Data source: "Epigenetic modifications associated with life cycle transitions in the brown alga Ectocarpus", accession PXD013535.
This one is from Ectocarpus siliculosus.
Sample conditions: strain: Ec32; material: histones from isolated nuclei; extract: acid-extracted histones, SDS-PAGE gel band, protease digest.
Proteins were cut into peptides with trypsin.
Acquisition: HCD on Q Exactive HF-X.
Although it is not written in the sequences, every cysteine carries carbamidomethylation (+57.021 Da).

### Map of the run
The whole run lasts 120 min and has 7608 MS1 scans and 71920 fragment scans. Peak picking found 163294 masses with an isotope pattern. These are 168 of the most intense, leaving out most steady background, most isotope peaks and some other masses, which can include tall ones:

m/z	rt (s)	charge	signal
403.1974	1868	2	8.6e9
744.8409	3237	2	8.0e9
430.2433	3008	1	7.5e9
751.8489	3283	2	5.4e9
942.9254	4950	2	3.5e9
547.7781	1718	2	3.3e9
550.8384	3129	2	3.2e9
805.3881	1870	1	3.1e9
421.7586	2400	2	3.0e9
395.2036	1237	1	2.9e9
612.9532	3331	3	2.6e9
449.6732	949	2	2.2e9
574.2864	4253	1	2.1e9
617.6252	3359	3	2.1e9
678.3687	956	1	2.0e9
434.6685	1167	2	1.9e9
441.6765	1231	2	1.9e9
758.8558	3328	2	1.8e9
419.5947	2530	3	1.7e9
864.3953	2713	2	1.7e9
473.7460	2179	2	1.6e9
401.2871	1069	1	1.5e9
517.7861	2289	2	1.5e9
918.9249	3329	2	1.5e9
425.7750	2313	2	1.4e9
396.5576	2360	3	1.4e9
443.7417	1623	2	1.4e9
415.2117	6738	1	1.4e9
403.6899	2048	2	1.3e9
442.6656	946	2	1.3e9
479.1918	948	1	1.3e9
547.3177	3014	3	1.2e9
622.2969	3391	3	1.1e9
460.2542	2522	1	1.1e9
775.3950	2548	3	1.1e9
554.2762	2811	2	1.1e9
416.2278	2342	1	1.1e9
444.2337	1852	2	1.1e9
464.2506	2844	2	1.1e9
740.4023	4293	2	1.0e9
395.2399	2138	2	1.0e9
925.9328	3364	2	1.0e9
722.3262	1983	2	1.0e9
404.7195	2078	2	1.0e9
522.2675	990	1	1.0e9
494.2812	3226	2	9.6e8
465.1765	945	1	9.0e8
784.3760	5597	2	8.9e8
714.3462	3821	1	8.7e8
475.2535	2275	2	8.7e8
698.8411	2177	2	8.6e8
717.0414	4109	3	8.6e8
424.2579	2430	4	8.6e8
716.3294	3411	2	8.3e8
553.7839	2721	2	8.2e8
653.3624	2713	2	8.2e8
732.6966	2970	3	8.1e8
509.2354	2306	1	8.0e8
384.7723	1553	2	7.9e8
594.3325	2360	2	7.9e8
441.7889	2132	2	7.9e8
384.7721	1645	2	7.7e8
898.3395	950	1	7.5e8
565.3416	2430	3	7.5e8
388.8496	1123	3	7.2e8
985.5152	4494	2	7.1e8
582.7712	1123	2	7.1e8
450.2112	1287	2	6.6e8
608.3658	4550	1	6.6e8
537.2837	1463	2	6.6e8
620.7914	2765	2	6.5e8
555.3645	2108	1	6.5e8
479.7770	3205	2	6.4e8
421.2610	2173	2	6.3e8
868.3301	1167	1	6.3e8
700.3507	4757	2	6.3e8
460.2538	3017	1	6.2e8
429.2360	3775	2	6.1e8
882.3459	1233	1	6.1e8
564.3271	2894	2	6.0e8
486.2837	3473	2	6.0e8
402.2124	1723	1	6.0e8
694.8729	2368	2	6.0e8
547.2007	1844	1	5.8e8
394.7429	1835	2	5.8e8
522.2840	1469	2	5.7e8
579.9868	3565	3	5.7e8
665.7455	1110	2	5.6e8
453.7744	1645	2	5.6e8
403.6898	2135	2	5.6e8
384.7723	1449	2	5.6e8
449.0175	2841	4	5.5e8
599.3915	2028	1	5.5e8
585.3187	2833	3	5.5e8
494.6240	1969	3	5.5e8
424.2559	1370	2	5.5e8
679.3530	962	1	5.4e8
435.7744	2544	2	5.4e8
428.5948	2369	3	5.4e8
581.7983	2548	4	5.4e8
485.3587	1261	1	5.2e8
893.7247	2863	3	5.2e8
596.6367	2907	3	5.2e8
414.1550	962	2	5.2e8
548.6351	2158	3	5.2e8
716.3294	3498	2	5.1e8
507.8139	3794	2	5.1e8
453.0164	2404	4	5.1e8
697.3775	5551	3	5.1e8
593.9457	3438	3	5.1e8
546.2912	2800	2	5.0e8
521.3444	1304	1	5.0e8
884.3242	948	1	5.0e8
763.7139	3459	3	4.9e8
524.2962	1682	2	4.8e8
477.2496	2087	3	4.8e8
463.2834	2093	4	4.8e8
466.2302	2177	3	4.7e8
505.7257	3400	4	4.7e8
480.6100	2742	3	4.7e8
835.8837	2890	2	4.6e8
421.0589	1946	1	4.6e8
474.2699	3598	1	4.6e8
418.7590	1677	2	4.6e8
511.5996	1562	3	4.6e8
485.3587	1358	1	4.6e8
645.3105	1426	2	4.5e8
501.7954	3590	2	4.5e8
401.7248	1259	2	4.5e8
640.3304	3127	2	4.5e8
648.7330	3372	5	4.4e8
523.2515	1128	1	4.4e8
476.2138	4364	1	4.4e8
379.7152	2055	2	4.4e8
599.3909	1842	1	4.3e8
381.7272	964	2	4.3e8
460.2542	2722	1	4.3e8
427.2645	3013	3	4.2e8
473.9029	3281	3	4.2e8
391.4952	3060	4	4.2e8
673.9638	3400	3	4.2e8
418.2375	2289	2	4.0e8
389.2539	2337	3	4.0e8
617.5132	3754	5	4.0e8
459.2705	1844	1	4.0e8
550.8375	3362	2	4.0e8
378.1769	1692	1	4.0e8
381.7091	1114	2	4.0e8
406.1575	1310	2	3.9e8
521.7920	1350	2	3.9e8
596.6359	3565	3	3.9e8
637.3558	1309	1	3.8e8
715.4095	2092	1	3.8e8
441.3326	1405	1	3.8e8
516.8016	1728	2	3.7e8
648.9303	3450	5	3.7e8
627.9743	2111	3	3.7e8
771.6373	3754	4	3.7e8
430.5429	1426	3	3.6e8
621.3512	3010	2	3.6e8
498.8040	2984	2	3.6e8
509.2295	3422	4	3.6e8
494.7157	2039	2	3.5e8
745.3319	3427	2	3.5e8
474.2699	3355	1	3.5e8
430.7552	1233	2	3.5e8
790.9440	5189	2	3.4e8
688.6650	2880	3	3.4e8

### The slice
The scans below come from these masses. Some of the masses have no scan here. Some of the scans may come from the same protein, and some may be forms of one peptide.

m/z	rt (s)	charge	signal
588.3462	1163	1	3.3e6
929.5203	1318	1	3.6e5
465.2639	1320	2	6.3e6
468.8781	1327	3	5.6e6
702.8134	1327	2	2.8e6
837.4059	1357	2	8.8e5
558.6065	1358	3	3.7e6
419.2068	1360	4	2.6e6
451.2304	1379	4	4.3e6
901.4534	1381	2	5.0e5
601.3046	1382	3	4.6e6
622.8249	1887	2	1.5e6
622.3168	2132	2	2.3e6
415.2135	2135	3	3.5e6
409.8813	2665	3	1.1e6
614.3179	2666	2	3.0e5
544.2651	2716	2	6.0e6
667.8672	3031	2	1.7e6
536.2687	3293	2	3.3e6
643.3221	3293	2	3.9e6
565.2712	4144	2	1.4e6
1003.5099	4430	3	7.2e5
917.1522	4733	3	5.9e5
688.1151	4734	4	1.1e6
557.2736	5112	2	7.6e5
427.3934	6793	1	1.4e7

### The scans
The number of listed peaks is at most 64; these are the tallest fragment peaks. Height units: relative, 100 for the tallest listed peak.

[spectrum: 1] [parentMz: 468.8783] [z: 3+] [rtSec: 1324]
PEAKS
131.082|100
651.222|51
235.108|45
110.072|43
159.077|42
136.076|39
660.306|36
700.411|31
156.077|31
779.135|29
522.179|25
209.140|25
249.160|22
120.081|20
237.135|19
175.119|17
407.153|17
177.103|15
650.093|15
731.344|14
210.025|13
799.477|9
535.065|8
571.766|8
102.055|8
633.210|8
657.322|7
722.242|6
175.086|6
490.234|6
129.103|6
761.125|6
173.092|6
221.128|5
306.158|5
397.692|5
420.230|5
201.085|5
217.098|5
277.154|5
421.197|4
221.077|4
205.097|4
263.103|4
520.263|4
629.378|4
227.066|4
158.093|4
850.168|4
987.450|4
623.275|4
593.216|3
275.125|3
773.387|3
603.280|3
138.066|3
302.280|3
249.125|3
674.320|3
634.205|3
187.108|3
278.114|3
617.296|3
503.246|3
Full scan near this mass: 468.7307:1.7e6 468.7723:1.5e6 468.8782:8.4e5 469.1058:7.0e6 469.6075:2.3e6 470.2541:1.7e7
Annotated peaks: 110.072 (H immonium), 120.081 (F immonium), 136.076 (Y immonium), 138.066 (y1-H2O), 156.077 (y1), 235.108 (a2), 263.103 (b2), 275.125 (y2-H2O), 397.692 (y7²⁺), 421.197 (y4), 490.234 (y9²⁺), 520.263 (y5), 571.766 (y10²⁺), 657.322 (y6)
Interpretation: DFYNAHHVGAHH
How sure: 99%
Alternative assignments: none

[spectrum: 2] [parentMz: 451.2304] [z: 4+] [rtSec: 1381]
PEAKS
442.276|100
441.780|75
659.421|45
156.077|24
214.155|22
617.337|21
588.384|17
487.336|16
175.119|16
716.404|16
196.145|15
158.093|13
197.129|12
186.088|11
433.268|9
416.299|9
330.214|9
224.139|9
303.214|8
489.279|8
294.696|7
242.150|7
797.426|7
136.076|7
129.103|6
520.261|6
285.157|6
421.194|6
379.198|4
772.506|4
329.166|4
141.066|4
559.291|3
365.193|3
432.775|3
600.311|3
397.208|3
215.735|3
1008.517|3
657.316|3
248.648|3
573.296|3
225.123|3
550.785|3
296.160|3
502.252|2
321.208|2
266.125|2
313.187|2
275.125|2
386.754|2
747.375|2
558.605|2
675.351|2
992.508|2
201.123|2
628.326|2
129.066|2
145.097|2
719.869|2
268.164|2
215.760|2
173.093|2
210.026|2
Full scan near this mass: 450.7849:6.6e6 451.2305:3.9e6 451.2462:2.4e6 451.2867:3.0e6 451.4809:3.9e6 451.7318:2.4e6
Relative to scan 1, the neutral mass is about 397.28 Da heavier. Recurring here: that scan's y1, y4, y5 and y6.
Annotated peaks: 136.076 (Y immonium), 156.077 (y1), 248.648 (b4-NH3²⁺), 275.125 (y2-H2O), 329.166 (y6²⁺), 421.194 (y4), 520.261 (y5), 558.605 (y14³⁺), 573.296 (b9²⁺), 657.316 (y6), 719.869 (b12²⁺), 1008.517 (b8)
Interpretation: KIRDFYNAHHVGAHH
How sure: 90%
Alternative assignments: none

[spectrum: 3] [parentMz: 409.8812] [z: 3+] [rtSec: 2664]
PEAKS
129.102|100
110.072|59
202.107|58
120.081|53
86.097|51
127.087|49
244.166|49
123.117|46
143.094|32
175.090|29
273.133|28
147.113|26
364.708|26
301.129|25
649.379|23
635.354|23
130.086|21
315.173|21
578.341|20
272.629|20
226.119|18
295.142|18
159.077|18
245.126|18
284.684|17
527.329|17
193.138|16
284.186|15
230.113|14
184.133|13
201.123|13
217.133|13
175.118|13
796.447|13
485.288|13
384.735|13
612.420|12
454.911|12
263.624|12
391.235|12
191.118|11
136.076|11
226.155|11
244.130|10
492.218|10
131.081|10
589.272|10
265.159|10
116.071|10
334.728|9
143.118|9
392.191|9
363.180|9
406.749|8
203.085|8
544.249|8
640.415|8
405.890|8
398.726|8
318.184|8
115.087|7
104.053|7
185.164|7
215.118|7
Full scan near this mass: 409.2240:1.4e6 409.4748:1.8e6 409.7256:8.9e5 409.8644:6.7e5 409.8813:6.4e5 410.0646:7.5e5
Annotated peaks: 104.053 (M immonium), 120.081 (F immonium), 175.090 (a2), 175.118 (y1), 203.085 (b2), 398.726 (y7²⁺), 578.341 (y5), 649.379 (y6), 796.447 (y7)
Interpretation: AMSAAFAGFAKR
How sure: 90%
Alternative assignments: none

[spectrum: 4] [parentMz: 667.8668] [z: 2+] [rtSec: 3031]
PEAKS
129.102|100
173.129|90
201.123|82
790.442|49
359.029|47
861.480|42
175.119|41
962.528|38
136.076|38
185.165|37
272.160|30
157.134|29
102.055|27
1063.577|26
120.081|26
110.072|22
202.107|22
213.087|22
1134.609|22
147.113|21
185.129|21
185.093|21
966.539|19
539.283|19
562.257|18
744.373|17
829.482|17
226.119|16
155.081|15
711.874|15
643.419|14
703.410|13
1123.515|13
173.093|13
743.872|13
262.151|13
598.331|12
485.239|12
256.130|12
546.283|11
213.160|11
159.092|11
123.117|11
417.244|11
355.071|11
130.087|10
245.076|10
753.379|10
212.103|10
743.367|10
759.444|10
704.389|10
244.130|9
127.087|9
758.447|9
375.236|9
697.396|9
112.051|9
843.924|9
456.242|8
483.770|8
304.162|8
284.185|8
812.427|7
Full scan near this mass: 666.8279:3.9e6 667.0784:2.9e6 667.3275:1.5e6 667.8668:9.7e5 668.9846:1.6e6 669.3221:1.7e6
Annotated peaks: 173.129 (a2), 175.119 (y1), 201.123 (b2), 262.151 (y2), 272.160 (b3), 375.236 (y3), 456.242 (b5-H2O), 703.410 (y6), 790.442 (y7), 861.480 (y8), 962.528 (y9), 1063.577 (y10), 1134.609 (y11)
Interpretation: SLATTASSQILSR
How sure: 99%
Alternative assignments: none

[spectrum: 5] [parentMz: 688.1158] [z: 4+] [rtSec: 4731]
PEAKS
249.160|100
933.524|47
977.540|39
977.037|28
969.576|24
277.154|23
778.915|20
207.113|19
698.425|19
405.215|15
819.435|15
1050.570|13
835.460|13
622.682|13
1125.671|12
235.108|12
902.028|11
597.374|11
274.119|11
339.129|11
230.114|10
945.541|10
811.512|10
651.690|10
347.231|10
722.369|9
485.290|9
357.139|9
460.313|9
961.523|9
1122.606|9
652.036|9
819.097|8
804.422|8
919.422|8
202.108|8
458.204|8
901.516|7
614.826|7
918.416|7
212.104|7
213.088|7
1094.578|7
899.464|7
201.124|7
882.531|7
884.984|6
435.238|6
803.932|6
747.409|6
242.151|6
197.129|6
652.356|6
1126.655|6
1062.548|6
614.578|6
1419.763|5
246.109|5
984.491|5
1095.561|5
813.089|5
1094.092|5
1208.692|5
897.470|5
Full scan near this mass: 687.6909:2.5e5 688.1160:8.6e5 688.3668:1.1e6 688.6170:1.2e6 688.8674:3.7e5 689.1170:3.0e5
Annotated peaks: 197.129 (internal-PV), 201.124 (internal-LS), 207.113 (internal-SF-CO), 212.104 (internal-QT-H2O), 230.114 (internal-QT), 235.108 (internal-SF), 242.151 (internal-IQ), 246.109 (internal-TGS), 249.160 (a2), 277.154 (b2), 347.231 (y3), 405.215 (b3), 460.313 (y4), 485.290 (y9²⁺), 597.374 (y5), 622.682 (y17³⁺), 651.690 (y18³⁺), 698.425 (y6), 778.915 (y14²⁺), 811.512 (y7), 835.460 (y15²⁺), 882.531 (y8), 884.984 (y16²⁺), 901.516 (y17-CH4SO²⁺), 933.524 (y17²⁺), 969.576 (y9), 977.037 (y18²⁺), 977.540 (y18²⁺ isotope), 1050.570 (y19²⁺), 1094.092 (y20²⁺), 1122.606 (y21²⁺), 1125.671 (y11), 1419.763 (y13)
Interpretation: YIQTGSFSPVLHFM[Oxidation]GVSALTHLSIK
How sure: 99%
Alternative assignments: none

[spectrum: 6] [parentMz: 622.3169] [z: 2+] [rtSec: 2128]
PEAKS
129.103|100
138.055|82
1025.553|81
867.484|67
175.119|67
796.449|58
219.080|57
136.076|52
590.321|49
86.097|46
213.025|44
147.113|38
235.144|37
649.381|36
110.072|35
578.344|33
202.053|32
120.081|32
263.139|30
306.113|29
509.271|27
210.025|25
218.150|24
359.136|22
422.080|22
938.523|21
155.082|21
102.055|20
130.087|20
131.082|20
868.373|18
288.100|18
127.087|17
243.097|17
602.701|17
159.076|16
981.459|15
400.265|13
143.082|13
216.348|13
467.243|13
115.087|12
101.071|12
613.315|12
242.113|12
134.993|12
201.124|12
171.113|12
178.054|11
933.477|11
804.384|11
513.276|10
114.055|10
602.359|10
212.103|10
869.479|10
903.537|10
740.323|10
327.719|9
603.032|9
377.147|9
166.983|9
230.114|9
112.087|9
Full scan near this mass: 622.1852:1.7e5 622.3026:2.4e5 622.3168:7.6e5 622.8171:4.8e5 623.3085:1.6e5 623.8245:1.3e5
Relative to scan 3, this peptide measures about 16.00 Da heavier. The peaks in common include scan 3's y1, y5, y6 and y7. Moved by the same mass: that scan's b2 to 219.080.
Annotated peaks: 112.087 (R-NH3 immonium), 120.081 (F immonium), 155.082 (b2-CH4SO), 175.119 (y1), 212.103 (internal-SAA-H2O), 219.080 (b2), 230.114 (internal-SAA), 242.113 (b3-CH4SO), 288.100 (b3-H2O), 306.113 (b3), 359.136 (b4-H2O), 377.147 (b4), 513.276 (y10²⁺), 578.344 (y5), 590.321 (precursor-CH4SO²⁺), 613.315 (precursor-H2O²⁺), 649.381 (y6), 796.449 (y7), 867.484 (y8), 938.523 (y9), 1025.553 (y10)
Interpretation: AM[Oxidation]SAAFAGFAKR
How sure: 99%
Alternative assignments: none

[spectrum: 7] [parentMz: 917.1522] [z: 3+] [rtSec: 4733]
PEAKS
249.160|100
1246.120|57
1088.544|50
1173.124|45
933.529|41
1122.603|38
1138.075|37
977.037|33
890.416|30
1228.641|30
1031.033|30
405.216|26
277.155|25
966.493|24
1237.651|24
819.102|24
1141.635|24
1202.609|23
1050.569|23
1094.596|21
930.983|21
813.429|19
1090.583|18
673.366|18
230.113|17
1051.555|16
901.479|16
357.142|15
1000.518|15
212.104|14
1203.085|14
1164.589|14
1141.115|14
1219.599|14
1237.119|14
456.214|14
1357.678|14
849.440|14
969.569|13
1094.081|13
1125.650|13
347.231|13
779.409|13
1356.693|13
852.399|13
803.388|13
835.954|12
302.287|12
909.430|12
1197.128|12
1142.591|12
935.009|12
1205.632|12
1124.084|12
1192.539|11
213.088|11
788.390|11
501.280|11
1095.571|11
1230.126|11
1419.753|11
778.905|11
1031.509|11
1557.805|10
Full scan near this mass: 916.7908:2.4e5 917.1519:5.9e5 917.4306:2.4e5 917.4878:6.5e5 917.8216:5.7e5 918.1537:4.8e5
Same neutral mass as scan 5, at another charge and at about the same time. Recurring here: scan 5's y11, y13, y14²⁺, y17²⁺, y18²⁺, y19²⁺, y20²⁺ and y21²⁺.
Annotated peaks: 249.160 (a2), 277.155 (b2), 347.231 (y3), 405.216 (b3), 778.905 (y14²⁺), 779.409 (y14²⁺ isotope), 933.529 (y17²⁺), 969.569 (y9), 977.037 (y18²⁺), 1050.569 (y19²⁺), 1094.081 (y20²⁺), 1122.603 (y21²⁺), 1125.650 (y11), 1141.115 (y22-CH4SO²⁺), 1164.589 (y22-NH3²⁺), 1173.124 (y22²⁺), 1228.641 (y23-NH3²⁺), 1237.119 (b23-NH3²⁺), 1419.753 (y13)
Interpretation: YIQTGSFSPVLHFM[Oxidation]GVSALTHLSIK
How sure: 99%
Alternative assignments: none

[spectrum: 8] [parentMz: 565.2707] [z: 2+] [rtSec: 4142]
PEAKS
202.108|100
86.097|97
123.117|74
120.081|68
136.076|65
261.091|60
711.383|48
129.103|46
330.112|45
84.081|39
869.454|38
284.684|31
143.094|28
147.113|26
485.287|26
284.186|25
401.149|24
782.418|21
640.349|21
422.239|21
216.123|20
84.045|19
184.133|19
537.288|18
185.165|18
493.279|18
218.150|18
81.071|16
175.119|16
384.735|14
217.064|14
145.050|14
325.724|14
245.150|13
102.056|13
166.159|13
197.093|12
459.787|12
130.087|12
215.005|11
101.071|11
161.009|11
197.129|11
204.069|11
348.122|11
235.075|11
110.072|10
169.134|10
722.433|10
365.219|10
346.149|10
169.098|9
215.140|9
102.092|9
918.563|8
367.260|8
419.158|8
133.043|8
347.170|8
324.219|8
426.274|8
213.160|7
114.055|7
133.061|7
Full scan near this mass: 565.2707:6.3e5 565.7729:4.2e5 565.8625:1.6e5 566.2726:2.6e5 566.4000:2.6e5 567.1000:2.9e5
Annotated peaks: 84.081 (K-NH3 immonium), 114.055 (b1), 120.081 (F immonium), 129.103 (y1-H2O), 130.087 (y1-NH3), 147.113 (y1), 197.093 (b2-CH4SO), 218.150 (y2), 261.091 (b2), 330.112 (b3-H2O), 347.170 (internal-AFAG), 348.122 (b3), 365.219 (y3), 401.149 (b4-H2O), 419.158 (b4), 422.239 (y4), 493.279 (y5), 640.349 (y6), 711.383 (y7), 782.418 (y8), 869.454 (y9)
Interpretation: [Acetyl]-AM[Oxidation]SAAFAGFAK
How sure: 99%
Alternative assignments: none

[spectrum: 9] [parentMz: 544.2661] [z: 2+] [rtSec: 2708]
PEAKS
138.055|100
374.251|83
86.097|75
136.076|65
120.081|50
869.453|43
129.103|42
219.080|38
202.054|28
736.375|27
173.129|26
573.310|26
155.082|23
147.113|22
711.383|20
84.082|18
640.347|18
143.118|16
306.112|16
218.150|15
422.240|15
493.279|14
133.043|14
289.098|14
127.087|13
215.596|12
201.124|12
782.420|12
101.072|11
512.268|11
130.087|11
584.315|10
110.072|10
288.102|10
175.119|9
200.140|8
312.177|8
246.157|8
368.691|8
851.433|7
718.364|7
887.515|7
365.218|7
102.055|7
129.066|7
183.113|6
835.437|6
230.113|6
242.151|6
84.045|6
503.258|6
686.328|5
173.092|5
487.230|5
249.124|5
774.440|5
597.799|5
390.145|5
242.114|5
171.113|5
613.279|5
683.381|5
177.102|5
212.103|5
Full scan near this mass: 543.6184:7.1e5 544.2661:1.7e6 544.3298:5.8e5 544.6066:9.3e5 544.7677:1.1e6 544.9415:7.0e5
Compared with scan 8, this peptide measures about 42.01 Da lighter. Shared peaks include scan 8's y2, y3, y4, y5, y6, y7, y8 and y9. Moved by the same mass: that scan's b2 to 219.080, b3 to 306.112.
Annotated peaks: 84.082 (K-NH3 immonium), 120.081 (F immonium), 129.103 (y1-H2O), 130.087 (y1-NH3), 147.113 (y1), 155.082 (b2-CH4SO), 200.140 (y2-H2O), 201.124 (y2-NH3), 212.103 (internal-SAA-H2O), 218.150 (y2), 219.080 (b2), 230.113 (internal-SAA), 242.114 (b3-CH4SO), 288.102 (b3-H2O), 306.112 (b3), 365.218 (y3), 422.240 (y4), 493.279 (y5), 512.268 (precursor-CH4SO²⁺), 640.347 (y6), 711.383 (y7), 782.420 (y8), 869.453 (y9)
Interpretation: AM[Oxidation]SAAFAGFAK
How sure: 99%
Alternative assignments: none

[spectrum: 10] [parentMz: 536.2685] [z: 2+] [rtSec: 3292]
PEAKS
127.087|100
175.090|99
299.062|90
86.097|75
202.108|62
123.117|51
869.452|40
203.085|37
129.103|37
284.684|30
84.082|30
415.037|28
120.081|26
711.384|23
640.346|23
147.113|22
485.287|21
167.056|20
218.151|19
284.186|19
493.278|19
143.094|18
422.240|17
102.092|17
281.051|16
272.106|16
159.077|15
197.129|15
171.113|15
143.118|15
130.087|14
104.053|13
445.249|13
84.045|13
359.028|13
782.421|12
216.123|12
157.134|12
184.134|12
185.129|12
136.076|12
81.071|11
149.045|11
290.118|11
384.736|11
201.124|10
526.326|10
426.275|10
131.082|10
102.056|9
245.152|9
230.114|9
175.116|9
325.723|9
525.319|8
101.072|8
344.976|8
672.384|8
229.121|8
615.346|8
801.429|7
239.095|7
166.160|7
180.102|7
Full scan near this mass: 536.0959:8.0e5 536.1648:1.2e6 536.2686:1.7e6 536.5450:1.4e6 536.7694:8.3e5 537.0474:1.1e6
Against scan 9, this peptide measures about 16.00 Da lighter. The peaks in common include scan 9's y1, y2, y4, y5, y6, y7, y8 and y9. Shifted by that mass: that scan's b2 to 203.085, b3 to 290.118.
Annotated peaks: 84.082 (K-NH3 immonium), 104.053 (M immonium), 120.081 (F immonium), 129.103 (y1-H2O), 130.087 (y1-NH3), 147.113 (y1), 175.090 (a2), 201.124 (y2-NH3), 203.085 (b2), 218.151 (y2), 230.114 (internal-SAA), 272.106 (b3-H2O), 290.118 (b3), 422.240 (y4), 493.278 (y5), 640.346 (y6), 711.384 (y7), 782.421 (y8), 869.452 (y9)
Interpretation: AMSAAFAGFAK
How sure: 99%
Alternative assignments: none

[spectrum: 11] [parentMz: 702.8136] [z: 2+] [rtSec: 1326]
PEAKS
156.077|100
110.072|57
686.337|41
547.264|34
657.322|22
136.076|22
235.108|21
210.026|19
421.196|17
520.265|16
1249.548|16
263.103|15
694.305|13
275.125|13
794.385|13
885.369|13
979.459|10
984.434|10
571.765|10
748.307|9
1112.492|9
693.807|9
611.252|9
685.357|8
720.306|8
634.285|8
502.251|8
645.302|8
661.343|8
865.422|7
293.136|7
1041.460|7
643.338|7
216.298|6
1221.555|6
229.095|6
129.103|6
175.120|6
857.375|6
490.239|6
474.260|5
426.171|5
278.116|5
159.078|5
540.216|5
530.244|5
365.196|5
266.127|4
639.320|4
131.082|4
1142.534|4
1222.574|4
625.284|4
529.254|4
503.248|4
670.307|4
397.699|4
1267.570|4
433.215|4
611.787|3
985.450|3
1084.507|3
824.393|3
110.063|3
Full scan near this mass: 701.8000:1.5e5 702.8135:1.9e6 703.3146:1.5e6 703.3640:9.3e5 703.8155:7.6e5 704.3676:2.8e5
The same neutral mass as scan 1, at another charge and at about the same time. The peaks in common include that scan's b2, y1, y4, y5, y6, y7²⁺, y9²⁺ and y10²⁺.
Annotated peaks: 110.072 (H immonium), 136.076 (Y immonium), 156.077 (y1), 235.108 (a2), 263.103 (b2), 266.127 (internal-GAH), 275.125 (y2-H2O), 278.116 (internal-YN), 293.136 (y2), 365.196 (internal-HVGA), 397.699 (y7²⁺), 421.196 (y4), 426.171 (b3), 433.215 (y8²⁺), 490.239 (y9²⁺), 520.265 (y5), 540.216 (b4), 571.765 (y10²⁺), 611.252 (b5), 625.284 (b11²⁺), 645.302 (y11²⁺), 657.322 (y6), 693.807 (precursor-H2O²⁺), 694.305 (precursor-NH3²⁺), 748.307 (b6), 794.385 (y7), 857.375 (a7), 865.422 (y8), 885.369 (b7), 979.459 (y9), 984.434 (b8), 1041.460 (b9), 1084.507 (a10), 1112.492 (b10), 1142.534 (y10), 1221.555 (a11), 1249.548 (b11)
Interpretation: DFYNAHHVGAHH
How sure: 99%
Alternative assignments: none

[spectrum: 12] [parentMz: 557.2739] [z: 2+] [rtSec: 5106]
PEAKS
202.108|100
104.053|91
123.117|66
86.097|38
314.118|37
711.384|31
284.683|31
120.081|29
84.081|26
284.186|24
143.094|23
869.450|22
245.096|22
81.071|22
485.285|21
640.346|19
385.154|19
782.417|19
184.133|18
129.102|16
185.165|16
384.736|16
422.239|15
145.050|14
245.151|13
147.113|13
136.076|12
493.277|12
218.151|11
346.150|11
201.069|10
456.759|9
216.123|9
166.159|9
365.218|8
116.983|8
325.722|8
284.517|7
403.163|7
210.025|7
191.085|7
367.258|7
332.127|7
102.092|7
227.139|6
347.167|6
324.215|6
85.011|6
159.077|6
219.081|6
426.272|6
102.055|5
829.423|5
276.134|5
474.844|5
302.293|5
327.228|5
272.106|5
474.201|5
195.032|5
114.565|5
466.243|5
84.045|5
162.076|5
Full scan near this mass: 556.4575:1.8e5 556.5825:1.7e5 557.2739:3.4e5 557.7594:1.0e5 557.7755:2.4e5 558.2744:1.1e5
Compared with scan 8, this peptide measures about 15.99 Da lighter. The peaks in common include scan 8's y2, y3, y4, y5, y6, y7, y8 and y9. Moved by the same mass: that scan's b2 to 245.096, b3 to 332.127, b4 to 403.163.
Annotated peaks: 84.081 (K-NH3 immonium), 104.053 (M immonium), 120.081 (F immonium), 129.102 (y1-H2O), 147.113 (y1), 218.151 (y2), 245.096 (b2), 276.134 (internal-FAG), 314.118 (b3-H2O), 332.127 (b3), 365.218 (y3), 385.154 (b4-H2O), 403.163 (b4), 422.239 (y4), 474.201 (b5), 493.277 (y5), 640.346 (y6), 711.384 (y7), 782.417 (y8), 869.450 (y9)
Interpretation: [Acetyl]-AMSAAFAGFAK
How sure: 99%
Alternative assignments: none

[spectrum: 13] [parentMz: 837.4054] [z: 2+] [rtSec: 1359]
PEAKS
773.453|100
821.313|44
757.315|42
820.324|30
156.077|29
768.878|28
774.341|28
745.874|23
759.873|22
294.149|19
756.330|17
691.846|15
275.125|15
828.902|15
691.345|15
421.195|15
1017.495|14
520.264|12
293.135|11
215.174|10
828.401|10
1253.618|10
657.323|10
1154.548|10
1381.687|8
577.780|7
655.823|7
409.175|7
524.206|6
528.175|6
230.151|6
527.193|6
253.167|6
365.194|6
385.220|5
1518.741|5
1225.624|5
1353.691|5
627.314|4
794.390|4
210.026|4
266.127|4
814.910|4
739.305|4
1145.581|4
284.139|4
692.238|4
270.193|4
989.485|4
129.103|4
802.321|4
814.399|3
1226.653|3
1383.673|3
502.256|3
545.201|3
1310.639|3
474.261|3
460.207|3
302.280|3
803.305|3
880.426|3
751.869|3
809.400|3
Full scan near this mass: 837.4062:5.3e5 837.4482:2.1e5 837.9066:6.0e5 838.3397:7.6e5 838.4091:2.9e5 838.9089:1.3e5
Compared with scan 2, the neutral mass is about 128.10 Da lighter. The peaks in common include that scan's y1, y4, y5 and y6. Moved by the same mass, divided by the ion's charge: scan 2's b8 to 880.426 (b7 here), b12²⁺ to 655.823 (b11²⁺ here).
Annotated peaks: 156.077 (y1), 253.167 (b2-NH3), 266.127 (internal-GAH), 270.193 (b2), 275.125 (y2-H2O), 293.135 (y2), 365.194 (internal-HVGA), 385.220 (b3), 421.195 (y4), 460.207 (internal-NAHH), 520.264 (y5), 577.780 (b9²⁺), 627.314 (b10²⁺), 655.823 (b11²⁺), 657.323 (y6), 691.345 (b12²⁺), 691.846 (b12²⁺ isotope), 759.873 (b13²⁺), 794.390 (y7), 809.400 (b6), 828.401 (precursor-H2O²⁺), 828.902 (precursor-NH3²⁺), 880.426 (b7), 1017.495 (b8), 1154.548 (b9), 1225.624 (a10), 1253.618 (b10), 1310.639 (b11), 1353.691 (a12), 1381.687 (b12), 1518.741 (b13)
Interpretation: IRDFYNAHHVGAHH
How sure: 99%
Alternative assignments: none

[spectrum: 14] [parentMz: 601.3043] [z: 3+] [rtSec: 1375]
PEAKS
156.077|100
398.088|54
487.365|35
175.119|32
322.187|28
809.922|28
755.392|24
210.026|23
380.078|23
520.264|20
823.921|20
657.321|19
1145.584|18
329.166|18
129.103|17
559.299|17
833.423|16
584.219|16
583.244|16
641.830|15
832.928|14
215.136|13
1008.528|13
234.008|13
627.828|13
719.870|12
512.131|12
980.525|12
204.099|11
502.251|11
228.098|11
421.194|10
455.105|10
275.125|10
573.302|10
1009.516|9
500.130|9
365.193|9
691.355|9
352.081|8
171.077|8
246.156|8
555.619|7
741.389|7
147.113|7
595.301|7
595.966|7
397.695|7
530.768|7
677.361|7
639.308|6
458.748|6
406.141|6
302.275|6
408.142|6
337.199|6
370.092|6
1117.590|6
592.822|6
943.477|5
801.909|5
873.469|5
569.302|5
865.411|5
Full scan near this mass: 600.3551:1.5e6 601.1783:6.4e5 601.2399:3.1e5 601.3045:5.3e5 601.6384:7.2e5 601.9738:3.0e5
The same neutral mass as scan 2, in a different charge state and at about the same time. The peaks in common include scan 2's b8, b9²⁺, b12²⁺, y1, y4, y5, y6 and y6²⁺.
Annotated peaks: 156.077 (y1), 275.125 (y2-H2O), 322.187 (b5-NH3²⁺), 329.166 (y6²⁺), 365.193 (internal-HVGA), 397.695 (y7²⁺), 421.194 (y4), 520.264 (y5), 573.302 (b9²⁺), 595.301 (precursor-H2O³⁺), 641.830 (b10²⁺), 657.321 (y6), 691.355 (b11²⁺), 719.870 (b12²⁺), 755.392 (b13²⁺), 823.921 (b14²⁺), 865.411 (y8), 1008.528 (b8), 1117.590 (a9), 1145.584 (b9)
Interpretation: KIRDFYNAHHVGAHH
How sure: 99%
Alternative assignments: none

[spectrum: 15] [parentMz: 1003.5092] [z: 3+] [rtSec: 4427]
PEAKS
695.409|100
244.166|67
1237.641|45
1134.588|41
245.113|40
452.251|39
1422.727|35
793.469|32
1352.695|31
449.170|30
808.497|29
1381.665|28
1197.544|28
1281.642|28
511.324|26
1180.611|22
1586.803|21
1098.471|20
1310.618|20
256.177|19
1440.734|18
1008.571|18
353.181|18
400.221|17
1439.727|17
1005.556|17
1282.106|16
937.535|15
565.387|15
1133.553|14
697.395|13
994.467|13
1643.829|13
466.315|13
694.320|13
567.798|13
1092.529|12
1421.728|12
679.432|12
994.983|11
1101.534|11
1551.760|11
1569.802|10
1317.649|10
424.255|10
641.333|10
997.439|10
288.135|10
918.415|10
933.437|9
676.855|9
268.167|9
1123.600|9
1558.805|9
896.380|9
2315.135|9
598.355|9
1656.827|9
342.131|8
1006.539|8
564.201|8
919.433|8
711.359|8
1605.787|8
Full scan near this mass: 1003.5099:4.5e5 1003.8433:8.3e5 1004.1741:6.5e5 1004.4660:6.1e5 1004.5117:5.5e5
Annotated peaks: 244.166 (y2), 256.177 (b2), 268.167 (internal-PAV), 342.131 (internal-PDE), 353.181 (internal-PSPA), 424.255 (internal-PIVN), 452.251 (internal-PSPAV), 466.315 (b4), 511.324 (y5), 565.387 (b5), 567.798 (b10²⁺), 598.355 (y6), 641.333 (b11²⁺), 676.855 (b12²⁺), 679.432 (b6), 695.409 (y7), 711.359 (b13-H2O²⁺), 793.469 (b7), 808.497 (y8), 937.535 (y9), 1005.556 (b9), 1008.571 (y10), 1123.600 (y11), 1134.588 (b10), 1180.611 (y12), 1237.641 (y13), 1352.695 (b12), 1421.728 (b13-H2O), 1422.727 (y15), 1439.727 (b13), 1440.734 (b13 isotope), 1558.805 (a14), 1569.802 (y16), 1586.803 (b14), 1643.829 (b15), 1656.827 (y17)
Interpretation: RVPIVNNPDEFASFGQGGDAEIPSPAVPK
How sure: 99%
Alternative assignments: none

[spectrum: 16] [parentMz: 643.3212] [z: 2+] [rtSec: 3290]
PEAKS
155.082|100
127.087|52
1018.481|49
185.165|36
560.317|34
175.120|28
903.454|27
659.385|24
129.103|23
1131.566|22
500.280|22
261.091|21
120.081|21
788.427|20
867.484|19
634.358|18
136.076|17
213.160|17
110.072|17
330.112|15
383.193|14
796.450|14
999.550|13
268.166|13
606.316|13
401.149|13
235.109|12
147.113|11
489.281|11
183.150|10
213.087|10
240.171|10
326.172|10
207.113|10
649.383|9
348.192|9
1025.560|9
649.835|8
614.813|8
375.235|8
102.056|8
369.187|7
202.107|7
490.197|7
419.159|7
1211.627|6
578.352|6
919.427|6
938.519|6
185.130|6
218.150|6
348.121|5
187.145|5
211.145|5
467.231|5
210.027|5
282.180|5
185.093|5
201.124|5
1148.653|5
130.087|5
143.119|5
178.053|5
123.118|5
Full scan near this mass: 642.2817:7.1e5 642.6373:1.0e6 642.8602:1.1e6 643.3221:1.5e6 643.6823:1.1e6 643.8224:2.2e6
Against scan 6, this peptide measures about 42.01 Da heavier. Shared peaks include that scan's y1, y5, y6, y7, y8, y9 and y10. Moved by the same mass: that scan's b2 to 261.091, b3 to 348.121, b4 to 419.159.
Annotated peaks: 120.081 (F immonium), 175.120 (y1), 261.091 (b2), 330.112 (b3-H2O), 348.121 (b3), 401.149 (b4-H2O), 419.159 (b4), 490.197 (b5), 578.352 (y5), 649.383 (y6), 796.450 (y7), 867.484 (y8), 938.519 (y9), 1025.560 (y10)
Interpretation: [Acetyl]-AM[Oxidation]SAAFAGFAKR
How sure: 99%
Alternative assignments: none

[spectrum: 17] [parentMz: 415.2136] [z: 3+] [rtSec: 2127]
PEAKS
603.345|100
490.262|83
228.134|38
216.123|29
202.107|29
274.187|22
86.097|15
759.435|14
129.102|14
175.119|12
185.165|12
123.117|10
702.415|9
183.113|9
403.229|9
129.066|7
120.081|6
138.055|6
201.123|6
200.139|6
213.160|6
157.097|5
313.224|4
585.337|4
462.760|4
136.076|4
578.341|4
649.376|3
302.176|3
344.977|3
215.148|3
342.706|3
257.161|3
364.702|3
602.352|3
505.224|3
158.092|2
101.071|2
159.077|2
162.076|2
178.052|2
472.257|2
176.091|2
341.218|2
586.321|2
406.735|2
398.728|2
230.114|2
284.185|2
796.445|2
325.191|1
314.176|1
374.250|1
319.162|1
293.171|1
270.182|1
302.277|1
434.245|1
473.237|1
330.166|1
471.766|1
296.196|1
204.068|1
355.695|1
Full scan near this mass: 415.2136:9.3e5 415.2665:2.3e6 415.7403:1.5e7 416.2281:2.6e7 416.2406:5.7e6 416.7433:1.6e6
Same neutral mass as scan 6, at another charge and at about the same time. Shared peaks include that scan's y1, y5, y6 and y7.
Annotated peaks: 120.081 (F immonium), 158.092 (y1-NH3), 175.119 (y1), 325.191 (y6²⁺), 374.250 (y3), 398.728 (y7²⁺), 434.245 (y8²⁺), 578.341 (y5), 649.376 (y6), 796.445 (y7)
Interpretation: AM[Oxidation]SAAFAGFAKR
How sure: 90%
Alternative assignments: none
Further peaks fit a co-eluting peptide: AGVLSEVR [z=2] - 129.066 (b2), 228.134 (b3), 274.187 (y2), 341.218 (b4), 403.229 (y3), 490.262 (y4), 603.345 (y5), 702.415 (y6), 759.435 (y7)

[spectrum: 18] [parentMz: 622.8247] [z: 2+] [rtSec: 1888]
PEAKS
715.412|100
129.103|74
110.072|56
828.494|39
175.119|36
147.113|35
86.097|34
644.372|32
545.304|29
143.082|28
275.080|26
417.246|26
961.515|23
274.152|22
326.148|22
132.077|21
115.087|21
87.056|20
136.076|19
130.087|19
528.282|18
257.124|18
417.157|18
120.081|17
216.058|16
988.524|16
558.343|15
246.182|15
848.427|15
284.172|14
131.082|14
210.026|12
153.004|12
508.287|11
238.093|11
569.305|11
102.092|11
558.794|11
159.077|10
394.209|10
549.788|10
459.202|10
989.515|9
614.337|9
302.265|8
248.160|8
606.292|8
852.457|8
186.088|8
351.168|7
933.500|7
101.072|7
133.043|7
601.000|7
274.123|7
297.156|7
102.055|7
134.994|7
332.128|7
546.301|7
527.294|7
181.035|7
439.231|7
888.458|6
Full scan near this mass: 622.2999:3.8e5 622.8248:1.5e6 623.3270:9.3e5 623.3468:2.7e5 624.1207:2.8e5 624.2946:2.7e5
Annotated peaks: 86.097 (L/I immonium), 87.056 (N immonium), 101.072 (Q immonium), 115.087 (a2), 129.103 (y1-H2O), 130.087 (y1-NH3), 133.043 (C(cam) immonium), 143.082 (b2), 147.113 (y1), 246.182 (y2), 257.124 (b3), 417.157 (b4), 417.246 (y4), 459.202 (internal-ANCI), 528.282 (y5-NH3), 545.304 (y5), 644.372 (y6), 715.412 (y7), 828.494 (y8), 988.524 (y9)
Interpretation: AANCIAVQGNVK
How sure: 99%
Alternative assignments: none

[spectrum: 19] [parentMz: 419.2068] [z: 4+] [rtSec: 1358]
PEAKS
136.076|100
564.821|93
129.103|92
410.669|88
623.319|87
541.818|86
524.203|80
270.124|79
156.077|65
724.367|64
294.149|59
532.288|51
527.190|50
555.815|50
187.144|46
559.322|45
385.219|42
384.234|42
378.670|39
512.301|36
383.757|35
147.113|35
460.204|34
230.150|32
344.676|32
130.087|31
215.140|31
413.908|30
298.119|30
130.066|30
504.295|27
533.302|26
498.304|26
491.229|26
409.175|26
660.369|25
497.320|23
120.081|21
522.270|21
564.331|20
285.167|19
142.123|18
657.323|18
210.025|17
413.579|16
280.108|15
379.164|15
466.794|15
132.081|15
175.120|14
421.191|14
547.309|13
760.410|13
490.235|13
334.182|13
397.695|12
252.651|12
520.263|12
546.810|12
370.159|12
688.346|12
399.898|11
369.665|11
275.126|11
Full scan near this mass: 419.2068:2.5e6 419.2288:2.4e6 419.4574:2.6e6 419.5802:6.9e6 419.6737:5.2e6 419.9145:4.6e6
The same neutral mass as scan 13, in a different charge state and at about the same time. Recurring here: scan 13's b3, y1, y4, y5 and y6.
Annotated peaks: 120.081 (F immonium), 136.076 (Y immonium), 156.077 (y1), 275.126 (y2-H2O), 385.219 (b3), 397.695 (y7²⁺), 421.191 (y4), 490.235 (y9²⁺), 504.295 (a4), 520.263 (y5), 532.288 (b4), 657.323 (y6)
Interpretation: IRDFYNAHHVGAHH
How sure: 99%
Alternative assignments: none

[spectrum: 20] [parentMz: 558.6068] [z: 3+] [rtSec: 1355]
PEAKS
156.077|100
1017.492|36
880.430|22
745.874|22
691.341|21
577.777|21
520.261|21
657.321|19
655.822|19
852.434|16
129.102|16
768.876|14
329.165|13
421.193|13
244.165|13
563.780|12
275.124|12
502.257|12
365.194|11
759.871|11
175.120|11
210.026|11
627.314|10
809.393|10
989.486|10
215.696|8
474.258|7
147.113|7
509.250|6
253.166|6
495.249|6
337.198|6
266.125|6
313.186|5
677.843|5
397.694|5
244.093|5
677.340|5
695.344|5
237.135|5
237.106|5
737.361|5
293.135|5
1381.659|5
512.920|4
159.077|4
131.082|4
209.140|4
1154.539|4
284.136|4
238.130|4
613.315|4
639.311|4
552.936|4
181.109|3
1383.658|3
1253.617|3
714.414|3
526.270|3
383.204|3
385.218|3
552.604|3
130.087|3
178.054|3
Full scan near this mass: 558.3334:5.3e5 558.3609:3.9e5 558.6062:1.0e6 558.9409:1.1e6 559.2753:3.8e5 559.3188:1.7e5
Same neutral mass as scan 19, in a different charge state and at about the same time. The peaks in common include that scan's b3, y1, y4, y5, y6 and y7²⁺.
Annotated peaks: 156.077 (y1), 209.140 (internal-HV-CO), 237.135 (internal-HV), 253.166 (b2-NH3), 266.125 (internal-GAH), 275.124 (y2-H2O), 293.135 (y2), 329.165 (y6²⁺), 365.194 (internal-HVGA), 385.218 (b3), 397.694 (y7²⁺), 421.193 (y4), 509.250 (b8²⁺), 520.261 (y5), 552.604 (precursor-H2O³⁺), 552.936 (precursor-NH3³⁺), 577.777 (b9²⁺), 627.314 (b10²⁺), 655.822 (b11²⁺), 657.321 (y6), 677.340 (b5-H2O), 691.341 (b12²⁺), 695.344 (b5), 759.871 (b13²⁺), 809.393 (b6), 852.434 (a7), 880.430 (b7), 1017.492 (b8), 1154.539 (b9), 1253.617 (b10)
Interpretation: IRDFYNAHHVGAHH
How sure: 99%
Alternative assignments: none

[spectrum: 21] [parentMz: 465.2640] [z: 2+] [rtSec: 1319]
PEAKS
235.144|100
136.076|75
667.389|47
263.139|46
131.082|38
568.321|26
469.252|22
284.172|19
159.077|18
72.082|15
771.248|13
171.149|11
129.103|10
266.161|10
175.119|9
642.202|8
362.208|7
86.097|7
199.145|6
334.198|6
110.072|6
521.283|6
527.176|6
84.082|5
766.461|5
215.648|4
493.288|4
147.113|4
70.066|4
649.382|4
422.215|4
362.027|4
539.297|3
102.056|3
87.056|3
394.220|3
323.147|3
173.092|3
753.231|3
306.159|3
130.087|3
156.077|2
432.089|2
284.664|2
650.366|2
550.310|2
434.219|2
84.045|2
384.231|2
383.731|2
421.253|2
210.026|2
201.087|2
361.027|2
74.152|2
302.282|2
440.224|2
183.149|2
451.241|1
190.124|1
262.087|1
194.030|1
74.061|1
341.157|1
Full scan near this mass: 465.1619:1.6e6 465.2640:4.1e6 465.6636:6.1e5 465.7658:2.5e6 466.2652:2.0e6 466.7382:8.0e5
Annotated peaks: 72.082 (V immonium), 84.045 (Q-NH3 immonium), 84.082 (K-NH3 immonium), 110.072 (H immonium), 129.103 (y1-H2O), 130.087 (y1-NH3), 136.076 (Y immonium), 147.113 (y1), 171.149 (internal-VV-CO), 199.145 (internal-VV), 235.144 (a2), 263.139 (b2), 266.161 (y2-H2O), 284.172 (y2), 284.664 (y5²⁺), 323.147 (internal-GQH), 334.198 (y6²⁺), 362.208 (b3), 383.731 (y7²⁺), 394.220 (y3-H2O), 422.215 (internal-VGQH), 451.241 (y4-H2O), 469.252 (y4), 568.321 (y5), 650.366 (y6-NH3), 667.389 (y6), 766.461 (y7)
Interpretation: YVVVGQHK
How sure: 99%
Alternative assignments: none

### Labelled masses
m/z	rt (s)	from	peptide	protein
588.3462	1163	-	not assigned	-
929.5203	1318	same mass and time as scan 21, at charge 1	YVVVGQHK	Uncharacterized protein (D7FYU4)
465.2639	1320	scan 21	YVVVGQHK	Uncharacterized protein (D7FYU4)
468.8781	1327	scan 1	DFYNAHHVGAHH	Uncharacterized protein (D7FYU4)
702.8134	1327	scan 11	DFYNAHHVGAHH	Uncharacterized protein (D7FYU4)
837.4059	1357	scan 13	IRDFYNAHHVGAHH	Uncharacterized protein (D7FYU4)
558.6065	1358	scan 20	IRDFYNAHHVGAHH	Uncharacterized protein (D7FYU4)
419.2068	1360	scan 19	IRDFYNAHHVGAHH	Uncharacterized protein (D7FYU4)
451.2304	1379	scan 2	KIRDFYNAHHVGAHH	Uncharacterized protein (D7FYU4)
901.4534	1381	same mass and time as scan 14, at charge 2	KIRDFYNAHHVGAHH	Uncharacterized protein (D7FYU4)
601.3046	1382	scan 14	KIRDFYNAHHVGAHH	Uncharacterized protein (D7FYU4)
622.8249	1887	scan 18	AANCIAVQGNVK	Cyclic nucleotide-binding domain-containing protein (D8LTW1)
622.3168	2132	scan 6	AM[Oxidation]SAAFAGFAKR	Uncharacterized protein (D7FYU4)
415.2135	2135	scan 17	AM[Oxidation]SAAFAGFAKR	Uncharacterized protein (D7FYU4)
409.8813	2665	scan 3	AMSAAFAGFAKR	Uncharacterized protein (D7FYU4)
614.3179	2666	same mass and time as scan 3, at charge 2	AMSAAFAGFAKR	Uncharacterized protein (D7FYU4)
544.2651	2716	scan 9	AM[Oxidation]SAAFAGFAK	Uncharacterized protein (D7FYU4)
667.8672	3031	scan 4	SLATTASSQILSR	Cyclic nucleotide-binding domain-containing protein (D8LTW1)
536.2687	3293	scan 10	AMSAAFAGFAK	Uncharacterized protein (D7FYU4)
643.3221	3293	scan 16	[Acetyl]-AM[Oxidation]SAAFAGFAKR	Uncharacterized protein (D7FYU4)
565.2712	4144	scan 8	[Acetyl]-AM[Oxidation]SAAFAGFAK	Uncharacterized protein (D7FYU4)
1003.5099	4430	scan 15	RVPIVNNPDEFASFGQGGDAEIPSPAVPK	Cyclic nucleotide-binding domain-containing protein (D8LTW1)
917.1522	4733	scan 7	YIQTGSFSPVLHFM[Oxidation]GVSALTHLSIK	Uncharacterized protein (D7FYU4)
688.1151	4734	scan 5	YIQTGSFSPVLHFM[Oxidation]GVSALTHLSIK	Uncharacterized protein (D7FYU4)
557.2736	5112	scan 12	[Acetyl]-AMSAAFAGFAK	Uncharacterized protein (D7FYU4)
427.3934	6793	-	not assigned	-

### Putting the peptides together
- Scans 1, 2, 3, 5, 6, 7, 8, 9, 10, 11, 12, 13, 14, 16, 17, 19, 20 and 21: 7 peptides of Uncharacterized protein (Esi_0035_0076, D7FYU4). These scans cover residues 2-13, 18-50 and 60-74 of its 74 residues.
- Scans 4, 15 and 18: 3 peptides of Cyclic nucleotide-binding domain-containing protein (Esi_0090_0004, D8LTW1). These scans cover residues 138-166, 280-292 and 383-394 of its 444 residues.